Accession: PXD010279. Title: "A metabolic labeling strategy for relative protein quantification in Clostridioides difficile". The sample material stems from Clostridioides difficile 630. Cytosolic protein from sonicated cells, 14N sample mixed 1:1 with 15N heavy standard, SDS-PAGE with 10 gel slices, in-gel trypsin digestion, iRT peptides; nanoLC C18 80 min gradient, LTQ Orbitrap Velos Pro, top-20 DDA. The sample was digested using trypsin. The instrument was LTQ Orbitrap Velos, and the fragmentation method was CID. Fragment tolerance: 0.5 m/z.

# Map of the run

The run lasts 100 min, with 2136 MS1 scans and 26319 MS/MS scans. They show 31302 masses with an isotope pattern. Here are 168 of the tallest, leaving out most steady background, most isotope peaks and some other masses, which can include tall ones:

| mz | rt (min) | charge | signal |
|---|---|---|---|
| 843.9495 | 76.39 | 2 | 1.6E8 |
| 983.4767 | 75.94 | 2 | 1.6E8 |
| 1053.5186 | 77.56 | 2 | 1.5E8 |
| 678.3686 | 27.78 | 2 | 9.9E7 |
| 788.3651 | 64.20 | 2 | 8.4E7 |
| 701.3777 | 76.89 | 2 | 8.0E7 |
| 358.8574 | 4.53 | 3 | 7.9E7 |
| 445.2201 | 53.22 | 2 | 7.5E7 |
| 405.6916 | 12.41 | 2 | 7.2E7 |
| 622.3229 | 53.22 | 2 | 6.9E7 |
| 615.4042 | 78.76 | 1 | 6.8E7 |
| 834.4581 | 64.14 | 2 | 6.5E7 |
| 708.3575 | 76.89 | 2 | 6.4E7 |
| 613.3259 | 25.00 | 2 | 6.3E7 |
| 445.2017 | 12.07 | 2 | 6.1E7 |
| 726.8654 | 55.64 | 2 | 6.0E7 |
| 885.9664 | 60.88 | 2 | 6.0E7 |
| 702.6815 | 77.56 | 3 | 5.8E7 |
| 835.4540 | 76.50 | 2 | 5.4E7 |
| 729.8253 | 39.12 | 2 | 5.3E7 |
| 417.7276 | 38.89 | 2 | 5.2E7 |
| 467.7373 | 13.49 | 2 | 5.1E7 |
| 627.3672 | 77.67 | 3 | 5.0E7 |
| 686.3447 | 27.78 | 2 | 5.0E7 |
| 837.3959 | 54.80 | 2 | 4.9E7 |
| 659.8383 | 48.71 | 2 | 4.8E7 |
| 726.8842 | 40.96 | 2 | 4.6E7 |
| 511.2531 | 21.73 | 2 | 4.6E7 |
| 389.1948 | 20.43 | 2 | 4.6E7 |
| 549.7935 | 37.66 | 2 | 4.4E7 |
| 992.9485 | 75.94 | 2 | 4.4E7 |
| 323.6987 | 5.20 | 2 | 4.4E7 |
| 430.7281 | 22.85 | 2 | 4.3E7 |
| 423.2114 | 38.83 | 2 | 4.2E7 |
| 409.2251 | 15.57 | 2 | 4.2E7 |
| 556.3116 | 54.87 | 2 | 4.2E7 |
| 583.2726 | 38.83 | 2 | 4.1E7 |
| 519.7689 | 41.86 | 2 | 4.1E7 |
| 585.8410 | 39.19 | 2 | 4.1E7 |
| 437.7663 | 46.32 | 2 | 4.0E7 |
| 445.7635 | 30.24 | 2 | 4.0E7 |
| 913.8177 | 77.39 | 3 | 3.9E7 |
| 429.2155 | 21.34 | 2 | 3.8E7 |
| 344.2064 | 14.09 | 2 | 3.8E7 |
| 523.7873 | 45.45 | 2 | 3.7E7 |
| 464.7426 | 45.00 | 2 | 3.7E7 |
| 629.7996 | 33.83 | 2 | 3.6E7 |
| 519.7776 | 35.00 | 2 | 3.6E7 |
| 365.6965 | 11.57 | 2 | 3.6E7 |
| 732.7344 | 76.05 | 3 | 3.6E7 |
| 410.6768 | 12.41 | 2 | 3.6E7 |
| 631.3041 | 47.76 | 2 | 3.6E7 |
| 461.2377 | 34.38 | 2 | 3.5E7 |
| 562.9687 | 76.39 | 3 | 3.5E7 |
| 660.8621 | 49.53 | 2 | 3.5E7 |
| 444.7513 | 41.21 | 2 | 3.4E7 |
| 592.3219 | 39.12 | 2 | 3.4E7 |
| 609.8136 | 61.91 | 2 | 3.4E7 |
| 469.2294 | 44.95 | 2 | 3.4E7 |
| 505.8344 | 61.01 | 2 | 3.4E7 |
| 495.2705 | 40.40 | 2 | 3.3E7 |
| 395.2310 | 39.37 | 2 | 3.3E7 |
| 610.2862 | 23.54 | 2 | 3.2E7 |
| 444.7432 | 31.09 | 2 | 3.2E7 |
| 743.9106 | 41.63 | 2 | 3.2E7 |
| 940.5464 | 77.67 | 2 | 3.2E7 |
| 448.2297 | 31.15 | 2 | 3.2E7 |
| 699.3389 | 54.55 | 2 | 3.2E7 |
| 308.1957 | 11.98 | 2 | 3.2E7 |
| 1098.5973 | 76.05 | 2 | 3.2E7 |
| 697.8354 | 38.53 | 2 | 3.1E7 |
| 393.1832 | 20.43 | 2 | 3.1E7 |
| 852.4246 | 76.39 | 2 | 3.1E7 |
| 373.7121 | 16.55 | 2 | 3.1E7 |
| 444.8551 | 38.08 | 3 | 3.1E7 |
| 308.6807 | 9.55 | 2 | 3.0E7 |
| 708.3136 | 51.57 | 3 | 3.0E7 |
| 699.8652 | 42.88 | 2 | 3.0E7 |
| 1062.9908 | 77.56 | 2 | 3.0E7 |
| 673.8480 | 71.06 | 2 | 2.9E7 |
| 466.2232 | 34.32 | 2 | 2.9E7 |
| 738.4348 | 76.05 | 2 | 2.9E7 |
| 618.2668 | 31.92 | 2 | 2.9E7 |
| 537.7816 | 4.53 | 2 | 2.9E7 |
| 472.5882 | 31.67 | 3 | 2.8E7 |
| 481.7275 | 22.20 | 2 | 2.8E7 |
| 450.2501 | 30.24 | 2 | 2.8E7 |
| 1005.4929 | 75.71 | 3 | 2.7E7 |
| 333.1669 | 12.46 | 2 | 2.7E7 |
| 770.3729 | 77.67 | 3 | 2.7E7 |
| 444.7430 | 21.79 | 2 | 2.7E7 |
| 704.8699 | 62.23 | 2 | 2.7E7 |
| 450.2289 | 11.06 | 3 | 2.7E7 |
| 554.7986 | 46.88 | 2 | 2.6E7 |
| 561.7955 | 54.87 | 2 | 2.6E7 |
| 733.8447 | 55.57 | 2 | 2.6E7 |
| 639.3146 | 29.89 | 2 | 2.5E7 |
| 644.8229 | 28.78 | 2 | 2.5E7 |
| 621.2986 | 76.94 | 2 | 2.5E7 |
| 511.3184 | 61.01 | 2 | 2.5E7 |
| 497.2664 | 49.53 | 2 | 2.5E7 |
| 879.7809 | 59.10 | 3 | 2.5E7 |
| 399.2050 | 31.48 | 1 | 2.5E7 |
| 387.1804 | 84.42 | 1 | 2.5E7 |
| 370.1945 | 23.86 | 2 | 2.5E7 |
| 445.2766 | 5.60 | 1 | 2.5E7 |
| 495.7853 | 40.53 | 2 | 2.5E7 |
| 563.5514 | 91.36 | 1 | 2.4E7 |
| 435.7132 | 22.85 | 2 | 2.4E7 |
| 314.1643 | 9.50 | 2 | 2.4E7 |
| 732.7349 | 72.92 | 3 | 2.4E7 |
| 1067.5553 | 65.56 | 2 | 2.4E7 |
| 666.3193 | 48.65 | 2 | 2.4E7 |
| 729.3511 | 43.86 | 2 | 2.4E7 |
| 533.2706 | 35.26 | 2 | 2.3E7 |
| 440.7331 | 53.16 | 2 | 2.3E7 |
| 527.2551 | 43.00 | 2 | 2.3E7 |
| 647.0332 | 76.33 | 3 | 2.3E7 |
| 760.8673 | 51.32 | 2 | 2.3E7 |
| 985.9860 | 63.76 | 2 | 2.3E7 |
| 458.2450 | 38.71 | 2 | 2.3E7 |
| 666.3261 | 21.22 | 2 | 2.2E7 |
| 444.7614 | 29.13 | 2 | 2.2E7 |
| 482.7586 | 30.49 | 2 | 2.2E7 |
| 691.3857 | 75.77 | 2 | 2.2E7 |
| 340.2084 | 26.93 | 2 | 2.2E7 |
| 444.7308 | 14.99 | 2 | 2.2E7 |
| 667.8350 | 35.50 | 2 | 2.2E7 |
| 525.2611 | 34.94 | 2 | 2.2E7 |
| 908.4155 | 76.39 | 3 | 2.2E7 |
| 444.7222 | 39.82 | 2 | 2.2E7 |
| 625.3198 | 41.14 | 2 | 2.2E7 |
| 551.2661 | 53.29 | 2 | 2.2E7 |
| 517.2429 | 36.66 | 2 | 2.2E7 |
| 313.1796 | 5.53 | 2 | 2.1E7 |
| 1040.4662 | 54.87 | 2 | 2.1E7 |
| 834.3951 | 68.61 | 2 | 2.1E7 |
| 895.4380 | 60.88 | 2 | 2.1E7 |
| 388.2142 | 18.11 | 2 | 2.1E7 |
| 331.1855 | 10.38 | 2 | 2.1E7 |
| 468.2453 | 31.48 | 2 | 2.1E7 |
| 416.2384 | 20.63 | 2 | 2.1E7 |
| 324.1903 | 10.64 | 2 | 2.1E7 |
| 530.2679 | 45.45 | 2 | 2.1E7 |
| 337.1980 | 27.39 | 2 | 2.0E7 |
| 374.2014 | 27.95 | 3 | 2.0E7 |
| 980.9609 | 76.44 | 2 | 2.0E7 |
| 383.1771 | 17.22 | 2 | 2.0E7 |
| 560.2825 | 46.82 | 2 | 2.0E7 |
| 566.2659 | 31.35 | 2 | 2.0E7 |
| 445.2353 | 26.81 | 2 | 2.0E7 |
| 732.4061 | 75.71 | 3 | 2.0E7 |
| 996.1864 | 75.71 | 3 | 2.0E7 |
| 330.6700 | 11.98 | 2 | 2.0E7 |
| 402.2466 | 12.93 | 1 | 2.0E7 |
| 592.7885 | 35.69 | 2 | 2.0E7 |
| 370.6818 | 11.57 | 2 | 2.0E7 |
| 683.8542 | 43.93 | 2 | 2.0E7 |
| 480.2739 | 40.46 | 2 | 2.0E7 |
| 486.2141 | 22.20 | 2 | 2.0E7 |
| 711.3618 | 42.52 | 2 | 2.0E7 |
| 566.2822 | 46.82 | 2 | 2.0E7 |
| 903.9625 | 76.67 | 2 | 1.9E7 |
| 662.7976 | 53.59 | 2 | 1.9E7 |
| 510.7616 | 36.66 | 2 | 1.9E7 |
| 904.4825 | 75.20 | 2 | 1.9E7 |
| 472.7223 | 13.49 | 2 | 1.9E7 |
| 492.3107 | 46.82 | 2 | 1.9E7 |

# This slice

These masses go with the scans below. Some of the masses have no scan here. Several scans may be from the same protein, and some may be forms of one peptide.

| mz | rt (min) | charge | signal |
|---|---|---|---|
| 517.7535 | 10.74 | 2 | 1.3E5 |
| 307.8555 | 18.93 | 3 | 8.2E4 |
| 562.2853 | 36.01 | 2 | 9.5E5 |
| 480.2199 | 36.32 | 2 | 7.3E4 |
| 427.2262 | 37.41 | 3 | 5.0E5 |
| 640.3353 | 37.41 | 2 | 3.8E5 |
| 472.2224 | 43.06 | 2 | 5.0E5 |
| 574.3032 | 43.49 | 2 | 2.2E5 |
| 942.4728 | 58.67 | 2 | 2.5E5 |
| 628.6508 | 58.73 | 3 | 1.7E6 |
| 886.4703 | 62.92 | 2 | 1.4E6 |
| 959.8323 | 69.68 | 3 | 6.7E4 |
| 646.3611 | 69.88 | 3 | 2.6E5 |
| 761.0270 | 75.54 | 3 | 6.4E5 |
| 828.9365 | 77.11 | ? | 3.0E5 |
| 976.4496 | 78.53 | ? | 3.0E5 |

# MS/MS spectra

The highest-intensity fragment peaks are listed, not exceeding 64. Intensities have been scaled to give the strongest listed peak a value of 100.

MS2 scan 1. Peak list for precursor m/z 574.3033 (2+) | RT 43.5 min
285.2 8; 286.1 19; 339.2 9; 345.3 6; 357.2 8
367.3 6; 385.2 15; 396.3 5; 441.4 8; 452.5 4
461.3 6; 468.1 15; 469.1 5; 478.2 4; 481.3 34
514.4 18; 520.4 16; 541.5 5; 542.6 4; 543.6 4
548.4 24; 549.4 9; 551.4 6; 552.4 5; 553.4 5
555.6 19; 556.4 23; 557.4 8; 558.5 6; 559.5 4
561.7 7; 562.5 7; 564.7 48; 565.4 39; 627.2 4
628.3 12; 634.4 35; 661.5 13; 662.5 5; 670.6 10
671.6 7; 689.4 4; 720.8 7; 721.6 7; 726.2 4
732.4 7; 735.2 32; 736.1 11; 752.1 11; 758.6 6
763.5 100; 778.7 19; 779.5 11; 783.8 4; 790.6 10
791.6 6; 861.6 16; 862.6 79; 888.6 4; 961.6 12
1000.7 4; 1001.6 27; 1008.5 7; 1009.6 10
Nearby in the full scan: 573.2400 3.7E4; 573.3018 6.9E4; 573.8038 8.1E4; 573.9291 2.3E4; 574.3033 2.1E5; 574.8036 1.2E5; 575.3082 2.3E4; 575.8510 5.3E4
Best match: ADVVENPYLK
Estimated probability: 99%
Other contenders: n/a
From: 6-phospho-beta-glucosidase, bglA7 (bglA7, Q184X3)
Labelled peaks: 763.5 is y6+, 862.6 is y7+, 565.4 is prec-H2O++, 634.4 is y5+, 481.3 is y8++, 1001.6 is b9+, 286.1 is b3+, 514.4 is b5+, 520.4 is y4+, 385.2 is b4+, 961.6 is y8+, 628.3 is b6+, 357.2 is a4+, 367.3 is b4-H2O+, 888.6 is b8+

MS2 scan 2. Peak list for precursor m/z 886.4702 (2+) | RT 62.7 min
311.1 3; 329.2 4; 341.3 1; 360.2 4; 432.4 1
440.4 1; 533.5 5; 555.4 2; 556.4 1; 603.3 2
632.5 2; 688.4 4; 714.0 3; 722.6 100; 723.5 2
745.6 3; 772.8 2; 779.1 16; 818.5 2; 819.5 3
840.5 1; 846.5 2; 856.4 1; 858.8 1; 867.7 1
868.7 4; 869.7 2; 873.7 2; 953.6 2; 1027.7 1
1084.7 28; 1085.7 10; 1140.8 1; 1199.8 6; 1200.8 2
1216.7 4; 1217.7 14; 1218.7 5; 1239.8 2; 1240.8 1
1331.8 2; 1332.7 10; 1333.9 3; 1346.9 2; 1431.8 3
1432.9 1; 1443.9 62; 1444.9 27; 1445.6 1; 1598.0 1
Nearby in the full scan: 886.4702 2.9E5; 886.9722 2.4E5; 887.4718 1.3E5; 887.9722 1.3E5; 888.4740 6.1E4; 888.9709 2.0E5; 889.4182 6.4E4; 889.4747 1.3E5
Best match: NTIPFDPNGALVTSGIR
Estimated probability: 99%
Other contenders: n/a
From: Serine hydroxymethyltransferase (glyA, Q183G0)
Labelled peaks: 722.6 is y14++, 1443.9 is y14+, 1084.7 is y11+, 1444.9 is y14+ M+1, 779.1 is y15++, 1085.7 is y11+ M+1, 1199.8 is y12+, 533.5 is y5+, 329.2 is b3+, 688.4 is b6+, 311.1 is b3-H2O+, 745.6 is y7+, 1239.8 is b12+, 555.4 is b5-H2O+, 1200.8 is y12+ M+1, 1240.8 is b12+ M+1

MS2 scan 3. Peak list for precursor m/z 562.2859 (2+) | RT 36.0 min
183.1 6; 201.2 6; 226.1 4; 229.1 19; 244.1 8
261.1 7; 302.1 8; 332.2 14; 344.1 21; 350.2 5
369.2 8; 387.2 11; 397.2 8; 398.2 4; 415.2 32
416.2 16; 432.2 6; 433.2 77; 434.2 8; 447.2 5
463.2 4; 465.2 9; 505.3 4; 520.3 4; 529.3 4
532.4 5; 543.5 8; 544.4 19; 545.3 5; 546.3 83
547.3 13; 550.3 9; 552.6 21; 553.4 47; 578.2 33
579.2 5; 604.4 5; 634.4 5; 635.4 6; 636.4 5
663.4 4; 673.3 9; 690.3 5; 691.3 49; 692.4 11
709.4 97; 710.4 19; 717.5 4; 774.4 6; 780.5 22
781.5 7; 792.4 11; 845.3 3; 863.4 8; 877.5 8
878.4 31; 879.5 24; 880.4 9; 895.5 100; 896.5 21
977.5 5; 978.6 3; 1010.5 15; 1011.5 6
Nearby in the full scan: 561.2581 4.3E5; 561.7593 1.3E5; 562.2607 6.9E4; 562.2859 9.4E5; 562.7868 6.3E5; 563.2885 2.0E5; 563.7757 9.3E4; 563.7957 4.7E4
Best match: LDDAYITANK
Estimated probability: 99%
Other contenders: n/a
From: Serine hydroxymethyltransferase (glyA, Q183G0)
Labelled peaks: 895.5 is y8+, 709.4 is y6+, 546.3 is y5+, 433.2 is y4+, 691.3 is b6+, 553.4 is prec-H2O++, 578.2 is b5+, 415.2 is b4+, 878.4 is y8-NH3+, 780.5 is y7+, 896.5 is y8+ M+1, 344.1 is b3+, 229.1 is b2+, 710.4 is y6+ M+1, 1010.5 is y9+, 332.2 is y3+, 547.3 is y5+ M+1, 792.4 is b7+, 387.2 is a4+, 550.3 is a5+, 673.3 is b6-H2O+, 877.5 is y8-H2O+, 397.2 is b4-H2O+, 244.1 is y2-NH3+, 434.2 is y4+ M+1, 863.4 is b8+, 261.1 is y2+, 781.5 is y7+ M+1, 774.4 is b7-H2O+, 1011.5 is y9+ M+1, 201.2 is a2+, 579.2 is b5+ M+1, 977.5 is b9+, 663.4 is a6+, 529.3 is y5-NH3+, 845.3 is b8-H2O+, 978.6 is b9+ M+1

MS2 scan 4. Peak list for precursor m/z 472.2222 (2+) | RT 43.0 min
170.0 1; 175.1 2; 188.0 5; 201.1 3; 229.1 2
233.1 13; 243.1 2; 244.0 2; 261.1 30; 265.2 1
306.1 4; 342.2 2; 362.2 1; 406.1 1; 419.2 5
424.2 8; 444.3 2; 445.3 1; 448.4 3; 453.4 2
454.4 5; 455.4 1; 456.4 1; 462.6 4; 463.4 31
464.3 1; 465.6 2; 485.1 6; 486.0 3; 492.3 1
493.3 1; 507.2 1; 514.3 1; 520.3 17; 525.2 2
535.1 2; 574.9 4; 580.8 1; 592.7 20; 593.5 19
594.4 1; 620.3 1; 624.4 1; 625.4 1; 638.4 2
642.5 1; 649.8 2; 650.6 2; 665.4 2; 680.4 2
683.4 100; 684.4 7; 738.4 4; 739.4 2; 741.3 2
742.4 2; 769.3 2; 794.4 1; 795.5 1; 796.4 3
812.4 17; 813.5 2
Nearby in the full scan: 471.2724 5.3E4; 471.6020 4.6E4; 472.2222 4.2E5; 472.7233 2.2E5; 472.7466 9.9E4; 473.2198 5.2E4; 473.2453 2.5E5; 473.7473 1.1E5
Best match: MEYTLMR
Estimated probability: 99%
Other contenders: n/a
From: Serine--tRNA ligase (serS1, Q18C97)
Labelled peaks: 683.4 is y5+, 463.4 is prec-H2O++, 261.1 is b2+, 520.3 is y4+, 812.4 is y6+, 233.1 is a2+, 424.2 is b3+, 684.4 is y5+ M+1, 419.2 is y3+, 306.1 is y2+, 244.0 is b2-NH3+, 813.5 is y6+ M+1

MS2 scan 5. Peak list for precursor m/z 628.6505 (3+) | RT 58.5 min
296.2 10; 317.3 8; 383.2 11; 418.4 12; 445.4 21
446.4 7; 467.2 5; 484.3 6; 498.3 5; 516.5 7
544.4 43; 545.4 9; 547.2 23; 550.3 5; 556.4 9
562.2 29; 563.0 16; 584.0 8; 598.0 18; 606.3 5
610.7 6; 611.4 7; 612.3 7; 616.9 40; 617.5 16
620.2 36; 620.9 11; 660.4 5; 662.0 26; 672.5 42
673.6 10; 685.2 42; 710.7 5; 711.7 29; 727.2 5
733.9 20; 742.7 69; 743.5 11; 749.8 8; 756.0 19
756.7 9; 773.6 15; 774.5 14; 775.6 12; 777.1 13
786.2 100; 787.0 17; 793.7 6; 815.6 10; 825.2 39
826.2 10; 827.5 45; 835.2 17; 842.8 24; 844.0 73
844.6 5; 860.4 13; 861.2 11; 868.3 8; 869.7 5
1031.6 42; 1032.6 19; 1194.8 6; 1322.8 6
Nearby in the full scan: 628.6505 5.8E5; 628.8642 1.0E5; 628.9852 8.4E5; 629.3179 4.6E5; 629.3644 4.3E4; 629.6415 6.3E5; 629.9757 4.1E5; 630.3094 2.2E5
Best match: EALSDEFKEYQVQVAK
Estimated probability: 99%
Other contenders: n/a
From: Serine hydroxymethyltransferase (glyA, Q183G0)
Labelled peaks: 786.2 is y13++, 742.7 is y12++, 544.4 is y5+, 672.5 is y6+, 1031.6 is b9-H2O+, 685.2 is y11++, 825.2 is b14-H2O++, 620.2 is y10++, 562.2 is y14+++, 711.7 is b12-H2O++, 662.0 is b11-H2O++, 842.8 is y14++, 547.2 is y9++, 445.4 is y4+, 1032.6 is b9-H2O+ M+1, 598.0 is b10-H2O++, 860.4 is b15-H2O++, 777.1 is y13-H2O++, 418.4 is y7++, 383.2 is b4-H2O+, 296.2 is b3-H2O+, 673.6 is y6+ M+1, 545.4 is y5+ M+1, 317.3 is y3+, 446.4 is y4+ M+1, 611.4 is y10-H2O++, 1322.8 is b11-H2O+, 498.3 is b5-H2O+

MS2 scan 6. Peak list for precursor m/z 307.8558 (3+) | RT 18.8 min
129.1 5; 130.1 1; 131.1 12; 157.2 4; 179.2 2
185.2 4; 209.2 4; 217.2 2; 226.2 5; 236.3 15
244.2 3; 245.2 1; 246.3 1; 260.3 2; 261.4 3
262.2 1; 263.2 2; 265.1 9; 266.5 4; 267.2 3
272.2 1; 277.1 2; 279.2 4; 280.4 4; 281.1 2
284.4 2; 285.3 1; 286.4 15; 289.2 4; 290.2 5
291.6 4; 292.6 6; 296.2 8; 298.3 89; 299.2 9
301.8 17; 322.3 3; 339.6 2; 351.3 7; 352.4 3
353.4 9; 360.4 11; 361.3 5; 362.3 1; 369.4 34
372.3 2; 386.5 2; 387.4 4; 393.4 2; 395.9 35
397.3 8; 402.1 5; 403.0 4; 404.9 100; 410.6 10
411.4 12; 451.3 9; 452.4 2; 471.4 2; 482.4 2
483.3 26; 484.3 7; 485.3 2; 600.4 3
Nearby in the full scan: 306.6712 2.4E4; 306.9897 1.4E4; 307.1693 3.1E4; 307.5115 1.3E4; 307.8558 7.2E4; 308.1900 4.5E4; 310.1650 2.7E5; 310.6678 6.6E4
Best match: IAHEVKPK
Estimated probability: 99%
Other contenders: n/a
From: Serine hydroxymethyltransferase (glyA, Q183G0)
Labelled peaks: 404.9 is y7++, 395.9 is y7-H2O++, 369.4 is y6++, 236.3 is y4++, 360.4 is y6-H2O++, 451.3 is b4+, 129.1 is y1-H2O+, 185.2 is b2+, 157.2 is a2+, 244.2 is y2+, 322.3 is b3+, 600.4 is y5+, 452.4 is b4+ M+1

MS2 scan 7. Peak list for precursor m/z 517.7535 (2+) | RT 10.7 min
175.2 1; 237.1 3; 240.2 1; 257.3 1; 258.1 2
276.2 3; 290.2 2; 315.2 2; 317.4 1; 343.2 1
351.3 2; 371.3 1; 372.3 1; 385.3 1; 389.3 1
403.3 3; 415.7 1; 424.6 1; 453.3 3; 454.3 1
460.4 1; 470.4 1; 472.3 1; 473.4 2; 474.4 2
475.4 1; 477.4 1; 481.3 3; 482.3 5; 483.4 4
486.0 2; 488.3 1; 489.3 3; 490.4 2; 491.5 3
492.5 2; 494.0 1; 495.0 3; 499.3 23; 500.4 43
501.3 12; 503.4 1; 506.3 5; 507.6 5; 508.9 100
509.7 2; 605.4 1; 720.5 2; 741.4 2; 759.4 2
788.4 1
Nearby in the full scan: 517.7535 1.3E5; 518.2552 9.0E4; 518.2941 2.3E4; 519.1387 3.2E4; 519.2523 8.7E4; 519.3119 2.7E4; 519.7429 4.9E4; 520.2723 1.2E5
Best match: EGKDVTEEK
Estimated probability: 99%
Other contenders: n/a
From: Serine--tRNA ligase (serS1, Q18C97)
Labelled peaks: 508.9 is prec-H2O++, 506.3 is y4+, 453.3 is y8++, 276.2 is y2+, 489.3 is y4-NH3+, 741.4 is b7-H2O+, 258.1 is y2-H2O+

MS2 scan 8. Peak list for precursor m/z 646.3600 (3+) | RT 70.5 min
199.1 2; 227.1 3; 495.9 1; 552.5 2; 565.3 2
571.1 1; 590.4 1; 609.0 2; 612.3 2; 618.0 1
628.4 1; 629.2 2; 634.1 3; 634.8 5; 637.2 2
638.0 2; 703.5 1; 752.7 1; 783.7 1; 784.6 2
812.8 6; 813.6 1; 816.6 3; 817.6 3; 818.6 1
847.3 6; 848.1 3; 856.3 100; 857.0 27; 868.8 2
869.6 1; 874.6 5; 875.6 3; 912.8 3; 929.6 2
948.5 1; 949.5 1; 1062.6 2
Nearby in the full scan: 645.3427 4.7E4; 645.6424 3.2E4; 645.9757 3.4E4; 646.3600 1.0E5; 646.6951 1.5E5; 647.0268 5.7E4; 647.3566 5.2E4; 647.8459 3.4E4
Best match: LISGGTDNHLILLDLTNK
Estimated probability: 90%
Other contenders: n/a
From: Serine hydroxymethyltransferase (glyA, Q183G0)
Labelled peaks: 856.3 is y16++, 812.8 is y15++, 816.6 is y7+, 227.1 is b2+, 912.8 is y17++, 199.1 is a2+, 552.5 is b11-H2O++

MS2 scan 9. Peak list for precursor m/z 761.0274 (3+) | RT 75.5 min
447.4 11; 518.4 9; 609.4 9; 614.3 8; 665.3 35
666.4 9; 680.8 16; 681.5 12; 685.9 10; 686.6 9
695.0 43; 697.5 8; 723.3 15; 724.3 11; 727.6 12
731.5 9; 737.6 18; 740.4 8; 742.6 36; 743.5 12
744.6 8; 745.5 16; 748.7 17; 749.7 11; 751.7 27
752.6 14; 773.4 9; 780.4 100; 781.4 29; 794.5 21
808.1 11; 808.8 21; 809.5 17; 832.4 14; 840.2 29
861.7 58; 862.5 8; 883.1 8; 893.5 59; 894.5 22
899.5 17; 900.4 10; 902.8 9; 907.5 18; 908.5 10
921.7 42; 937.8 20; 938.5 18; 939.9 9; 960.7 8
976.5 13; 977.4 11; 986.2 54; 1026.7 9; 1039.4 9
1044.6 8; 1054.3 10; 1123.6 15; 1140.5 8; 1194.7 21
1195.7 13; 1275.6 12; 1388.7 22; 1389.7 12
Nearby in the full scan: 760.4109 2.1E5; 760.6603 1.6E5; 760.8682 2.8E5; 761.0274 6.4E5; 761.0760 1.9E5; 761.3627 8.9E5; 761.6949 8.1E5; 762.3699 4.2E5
Best match: FYEYGIDKDSGLIDFDEVR
Estimated probability: 99%
Other contenders: n/a
From: Serine hydroxymethyltransferase (glyA, Q183G0)
Labelled peaks: 780.4 is y6+, 893.5 is y7+, 986.2 is y17++, 695.0 is b12++, 921.7 is y16++, 742.6 is b13-H2O++, 665.3 is y5+, 781.4 is y6+ M+1, 840.2 is y15++, 751.7 is b13++, 894.5 is y7+ M+1, 1388.7 is b12+, 808.8 is b14++, 1275.6 is b11+, 1389.7 is b12+ M+1, 447.4 is y7++, 1054.3 is b18++, 666.4 is y5+ M+1, 773.4 is b6+, 939.9 is b16++, 518.4 is y4+, 697.5 is y12++

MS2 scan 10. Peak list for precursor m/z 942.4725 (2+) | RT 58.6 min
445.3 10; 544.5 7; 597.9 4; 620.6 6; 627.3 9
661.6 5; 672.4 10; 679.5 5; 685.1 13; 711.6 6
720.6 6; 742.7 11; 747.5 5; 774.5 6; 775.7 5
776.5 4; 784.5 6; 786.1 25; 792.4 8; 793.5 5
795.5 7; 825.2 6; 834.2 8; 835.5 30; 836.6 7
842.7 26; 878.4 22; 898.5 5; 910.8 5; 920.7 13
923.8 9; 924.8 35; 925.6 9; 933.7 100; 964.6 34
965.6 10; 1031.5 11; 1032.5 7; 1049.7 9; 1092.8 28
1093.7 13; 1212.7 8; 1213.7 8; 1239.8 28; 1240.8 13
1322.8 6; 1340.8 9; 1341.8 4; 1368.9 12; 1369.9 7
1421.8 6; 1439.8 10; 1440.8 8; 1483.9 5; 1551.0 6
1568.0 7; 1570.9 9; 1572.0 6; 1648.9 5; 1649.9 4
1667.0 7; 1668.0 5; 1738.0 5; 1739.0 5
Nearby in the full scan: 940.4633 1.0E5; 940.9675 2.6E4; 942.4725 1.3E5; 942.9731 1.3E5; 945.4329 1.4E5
The same neutral mass as scan 5, in a different charge state and at about the same time. The peaks in common include that scan's y4+, y5+, y6+, y10++, y11++, y12++, y13++ and y14++.
Best match: EALSDEFKEYQVQVAK
Estimated probability: 99%
Other contenders: n/a
From: Serine hydroxymethyltransferase (glyA, Q183G0)
Labelled peaks: 933.7 is prec-H2O++, 964.6 is y8+, 835.5 is y7+, 1239.8 is y10+, 1092.8 is y9+, 842.7 is y14++, 786.1 is y13++, 878.4 is y15++, 1093.7 is y9+ M+1, 685.1 is y11++, 920.7 is b8+, 1240.8 is y10+ M+1, 1368.9 is y11+, 742.7 is y12++, 1031.5 is b9-H2O+, 1439.8 is b12+, 965.6 is y8+ M+1, 445.3 is y4+, 672.4 is y6+, 1570.9 is y13+, 1340.8 is b11+, 1049.7 is b9+, 627.3 is b6-H2O+, 1212.7 is b10+, 792.4 is b7+, 1440.8 is b12+ M+1, 1213.7 is b10+ M+1, 836.6 is y7+ M+1, 1369.9 is y11+ M+1, 544.5 is y5+, 1568.0 is b13+, 784.5 is b13++, 1572.0 is y13+ M+1, 620.6 is y10++, 1322.8 is b11-H2O+, 1421.8 is b12-H2O+, 774.5 is b7-H2O+, 1648.9 is b14-H2O+, 793.5 is b7+ M+1, 1483.9 is y12+, 1341.8 is b11+ M+1

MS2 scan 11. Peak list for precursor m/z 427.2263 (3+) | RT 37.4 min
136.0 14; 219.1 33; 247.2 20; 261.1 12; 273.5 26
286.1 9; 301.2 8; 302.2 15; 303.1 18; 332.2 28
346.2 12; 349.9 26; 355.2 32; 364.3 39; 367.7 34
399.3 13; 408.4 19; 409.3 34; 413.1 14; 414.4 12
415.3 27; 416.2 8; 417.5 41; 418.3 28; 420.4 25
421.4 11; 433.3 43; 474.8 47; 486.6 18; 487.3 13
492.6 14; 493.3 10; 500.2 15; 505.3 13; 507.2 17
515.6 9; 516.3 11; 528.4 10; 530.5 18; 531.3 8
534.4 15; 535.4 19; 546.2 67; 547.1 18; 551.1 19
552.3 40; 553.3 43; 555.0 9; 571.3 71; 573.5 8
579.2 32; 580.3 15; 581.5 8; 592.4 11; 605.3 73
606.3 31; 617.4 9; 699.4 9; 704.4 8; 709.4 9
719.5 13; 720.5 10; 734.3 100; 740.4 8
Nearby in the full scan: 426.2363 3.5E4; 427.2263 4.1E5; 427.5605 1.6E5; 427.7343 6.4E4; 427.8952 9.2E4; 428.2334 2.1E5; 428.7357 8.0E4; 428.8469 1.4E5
Compared with scan 3, this peptide measures about 156.10 Da heavier. Shared peaks include that scan's y2+, y3+, y4+, y5+ and y6+. Moved by the same mass: that scan's b3+ to 500.2 (b4+ here), b4+ to 571.3 (b5+ here), b5+ to 734.3 (b6+ here).
Best match: RLDDAYITANK
Estimated probability: 99%
Other contenders: n/a
From: Serine hydroxymethyltransferase (glyA, Q183G0)
Labelled peaks: 734.3 is b6+, 571.3 is b5+, 546.2 is y5+, 474.8 is b8++, 433.3 is y4+, 367.7 is b6++, 355.2 is y6++, 332.2 is y3+, 415.3 is b7-H2O++ or y4-H2O+, 547.1 is y5+ M+1, 500.2 is b4+, 136.0 is immonium Y, 261.1 is y2+, 286.1 is b5++, 709.4 is y6+

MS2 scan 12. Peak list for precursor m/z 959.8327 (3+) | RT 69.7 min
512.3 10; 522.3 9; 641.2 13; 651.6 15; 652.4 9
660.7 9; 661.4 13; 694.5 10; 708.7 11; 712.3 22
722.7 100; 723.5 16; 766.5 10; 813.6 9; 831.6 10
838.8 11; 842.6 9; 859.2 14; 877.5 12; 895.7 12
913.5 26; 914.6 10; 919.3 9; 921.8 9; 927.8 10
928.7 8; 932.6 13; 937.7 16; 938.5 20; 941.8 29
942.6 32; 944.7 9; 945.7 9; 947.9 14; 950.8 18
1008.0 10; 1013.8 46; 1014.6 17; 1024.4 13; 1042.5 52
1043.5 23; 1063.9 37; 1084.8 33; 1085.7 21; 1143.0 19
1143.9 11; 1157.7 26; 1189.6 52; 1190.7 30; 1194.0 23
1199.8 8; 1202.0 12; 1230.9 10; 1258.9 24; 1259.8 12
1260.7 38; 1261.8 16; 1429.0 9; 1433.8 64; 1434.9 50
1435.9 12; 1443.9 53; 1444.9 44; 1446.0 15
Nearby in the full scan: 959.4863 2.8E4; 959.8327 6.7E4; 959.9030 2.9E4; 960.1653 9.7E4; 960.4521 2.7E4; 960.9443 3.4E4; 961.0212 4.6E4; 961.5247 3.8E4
Best match: LDDAYITANKNTIPFDPNGALVTSGIR as its M+1 isotope
Estimated probability: 30%
Other contenders: something else (70%)
From: Serine hydroxymethyltransferase (glyA, Q183G0), if the peptide is right
Labelled peaks: 722.7 is y14++, 1433.8 is b13+, 1443.9 is y14+, 1434.9 is b13+ M+1, 1444.9 is y14+ M+1, 1084.8 is y11+, 1085.7 is y11+ M+1, 950.8 is y18++, 708.7 is b13-H2O++, 1008.0 is y19++, 945.7 is b17++, 1199.8 is y12+

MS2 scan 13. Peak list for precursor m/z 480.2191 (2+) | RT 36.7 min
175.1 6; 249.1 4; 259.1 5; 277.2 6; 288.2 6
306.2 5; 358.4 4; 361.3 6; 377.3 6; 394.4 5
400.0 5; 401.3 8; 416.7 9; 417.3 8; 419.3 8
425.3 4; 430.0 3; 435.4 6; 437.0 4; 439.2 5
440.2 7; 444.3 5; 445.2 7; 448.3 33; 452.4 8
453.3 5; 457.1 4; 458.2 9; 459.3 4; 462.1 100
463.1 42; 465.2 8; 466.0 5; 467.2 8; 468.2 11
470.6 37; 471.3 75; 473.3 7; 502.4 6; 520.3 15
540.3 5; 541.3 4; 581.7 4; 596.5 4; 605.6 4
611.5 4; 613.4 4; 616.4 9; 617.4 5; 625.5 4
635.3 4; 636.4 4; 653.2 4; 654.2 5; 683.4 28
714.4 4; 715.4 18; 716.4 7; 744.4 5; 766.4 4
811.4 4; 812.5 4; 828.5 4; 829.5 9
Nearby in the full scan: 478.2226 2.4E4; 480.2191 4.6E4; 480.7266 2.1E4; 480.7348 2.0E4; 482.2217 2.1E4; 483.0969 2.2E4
Relative to scan 4, this peptide measures about 15.99 Da heavier. Recurring here: that scan's y2+, y3+, y4+, y5+ and y6+. Shifted by that mass: scan 4's b2+ to 277.2, b3+ to 440.2.
Best match: M[Oxidation]EYTLMR
Estimated probability: 99%
Other contenders: n/a
From: Serine--tRNA ligase (serS1, Q18C97)
Labelled peaks: 471.3 is prec-H2O++, 683.4 is y5+, 520.3 is y4+, 401.3 is y3-H2O+, 419.3 is y3+, 440.2 is b3+, 288.2 is y2-H2O+, 277.2 is b2+, 502.4 is y4-H2O+, 175.1 is y1+, 259.1 is b2-H2O+, 306.2 is y2+, 249.1 is a2+, 812.5 is y6+

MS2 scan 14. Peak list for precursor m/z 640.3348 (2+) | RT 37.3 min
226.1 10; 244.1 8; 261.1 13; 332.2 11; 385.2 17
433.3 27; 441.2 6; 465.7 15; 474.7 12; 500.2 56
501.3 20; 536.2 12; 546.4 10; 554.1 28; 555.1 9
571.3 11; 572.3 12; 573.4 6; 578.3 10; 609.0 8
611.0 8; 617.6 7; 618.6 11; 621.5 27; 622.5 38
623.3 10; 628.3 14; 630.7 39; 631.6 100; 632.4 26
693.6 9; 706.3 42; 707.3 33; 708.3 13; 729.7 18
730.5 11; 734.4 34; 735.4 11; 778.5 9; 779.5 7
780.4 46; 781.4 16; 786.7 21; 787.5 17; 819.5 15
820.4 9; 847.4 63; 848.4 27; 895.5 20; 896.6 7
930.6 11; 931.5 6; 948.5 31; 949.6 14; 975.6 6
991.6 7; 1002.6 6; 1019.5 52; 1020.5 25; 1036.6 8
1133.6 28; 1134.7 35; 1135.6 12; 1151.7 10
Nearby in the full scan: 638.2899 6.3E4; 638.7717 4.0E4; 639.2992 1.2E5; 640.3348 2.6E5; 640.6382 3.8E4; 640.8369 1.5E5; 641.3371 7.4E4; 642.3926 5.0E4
The same neutral mass as scan 11, in a different charge state and at about the same time. The peaks in common include scan 11's b4+, b5+, b6+, b8++, y2+, y3+, y4+ and y5+.
Best match: RLDDAYITANK
Estimated probability: 99%
Other contenders: n/a
From: Serine hydroxymethyltransferase (glyA, Q183G0)
Labelled peaks: 631.6 is prec-H2O++, 847.4 is b7+, 500.2 is b4+, 1019.5 is b9+, 780.4 is y7+, 734.4 is b6+, 948.5 is b8+, 1133.6 is b10+, 848.4 is b7+ M+1, 433.3 is y4+, 1020.5 is b9+ M+1, 895.5 is y8+, 501.3 is b4+ M+1, 385.2 is b3+, 781.4 is y7+ M+1, 949.6 is b8+ M+1, 261.1 is y2+, 474.7 is b8++, 571.3 is b5+, 735.4 is b6+ M+1, 930.6 is b8-H2O+, 332.2 is y3+, 546.4 is y5+, 244.1 is y2-NH3+, 991.6 is a9+, 896.6 is y8+ M+1, 1002.6 is b9-NH3+

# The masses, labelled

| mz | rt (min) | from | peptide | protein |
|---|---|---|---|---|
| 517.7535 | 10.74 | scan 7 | EGKDVTEEK | serS1 |
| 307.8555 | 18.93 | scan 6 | IAHEVKPK | glyA |
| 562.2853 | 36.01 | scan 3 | LDDAYITANK | glyA |
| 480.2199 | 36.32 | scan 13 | M[Oxidation]EYTLMR | serS1 |
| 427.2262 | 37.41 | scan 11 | RLDDAYITANK | glyA |
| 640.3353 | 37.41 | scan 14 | RLDDAYITANK | glyA |
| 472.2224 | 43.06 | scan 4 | MEYTLMR | serS1 |
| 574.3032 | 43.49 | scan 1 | ADVVENPYLK | bglA7 |
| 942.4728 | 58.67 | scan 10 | EALSDEFKEYQVQVAK | glyA |
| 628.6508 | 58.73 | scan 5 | EALSDEFKEYQVQVAK | glyA |
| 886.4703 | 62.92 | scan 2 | NTIPFDPNGALVTSGIR | glyA |
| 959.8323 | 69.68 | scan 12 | LDDAYITANKNTIPFDPNGALVTSGIR as its M+1 isotope (only a guess) | glyA, if the peptide is right |
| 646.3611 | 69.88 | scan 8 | LISGGTDNHLILLDLTNK | glyA |
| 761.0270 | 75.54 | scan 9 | FYEYGIDKDSGLIDFDEVR | glyA |
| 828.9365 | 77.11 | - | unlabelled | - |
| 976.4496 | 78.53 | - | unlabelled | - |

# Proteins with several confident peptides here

- Scans 2, 3, 5, 6, 8, 9, 10, 11 and 14: 7 peptides of Serine hydroxymethyltransferase (glyA, Q183G0). These scans cover residues 139-157, 159-166, 273-288, 304-321 and 331-358 of its 414 residues. Scan 12 may belong here too.
- Scans 4, 7 and 13: 2 peptides of Serine--tRNA ligase (serS1, Q18C97). These scans cover residues 65-73 and 97-103 of its 423 residues.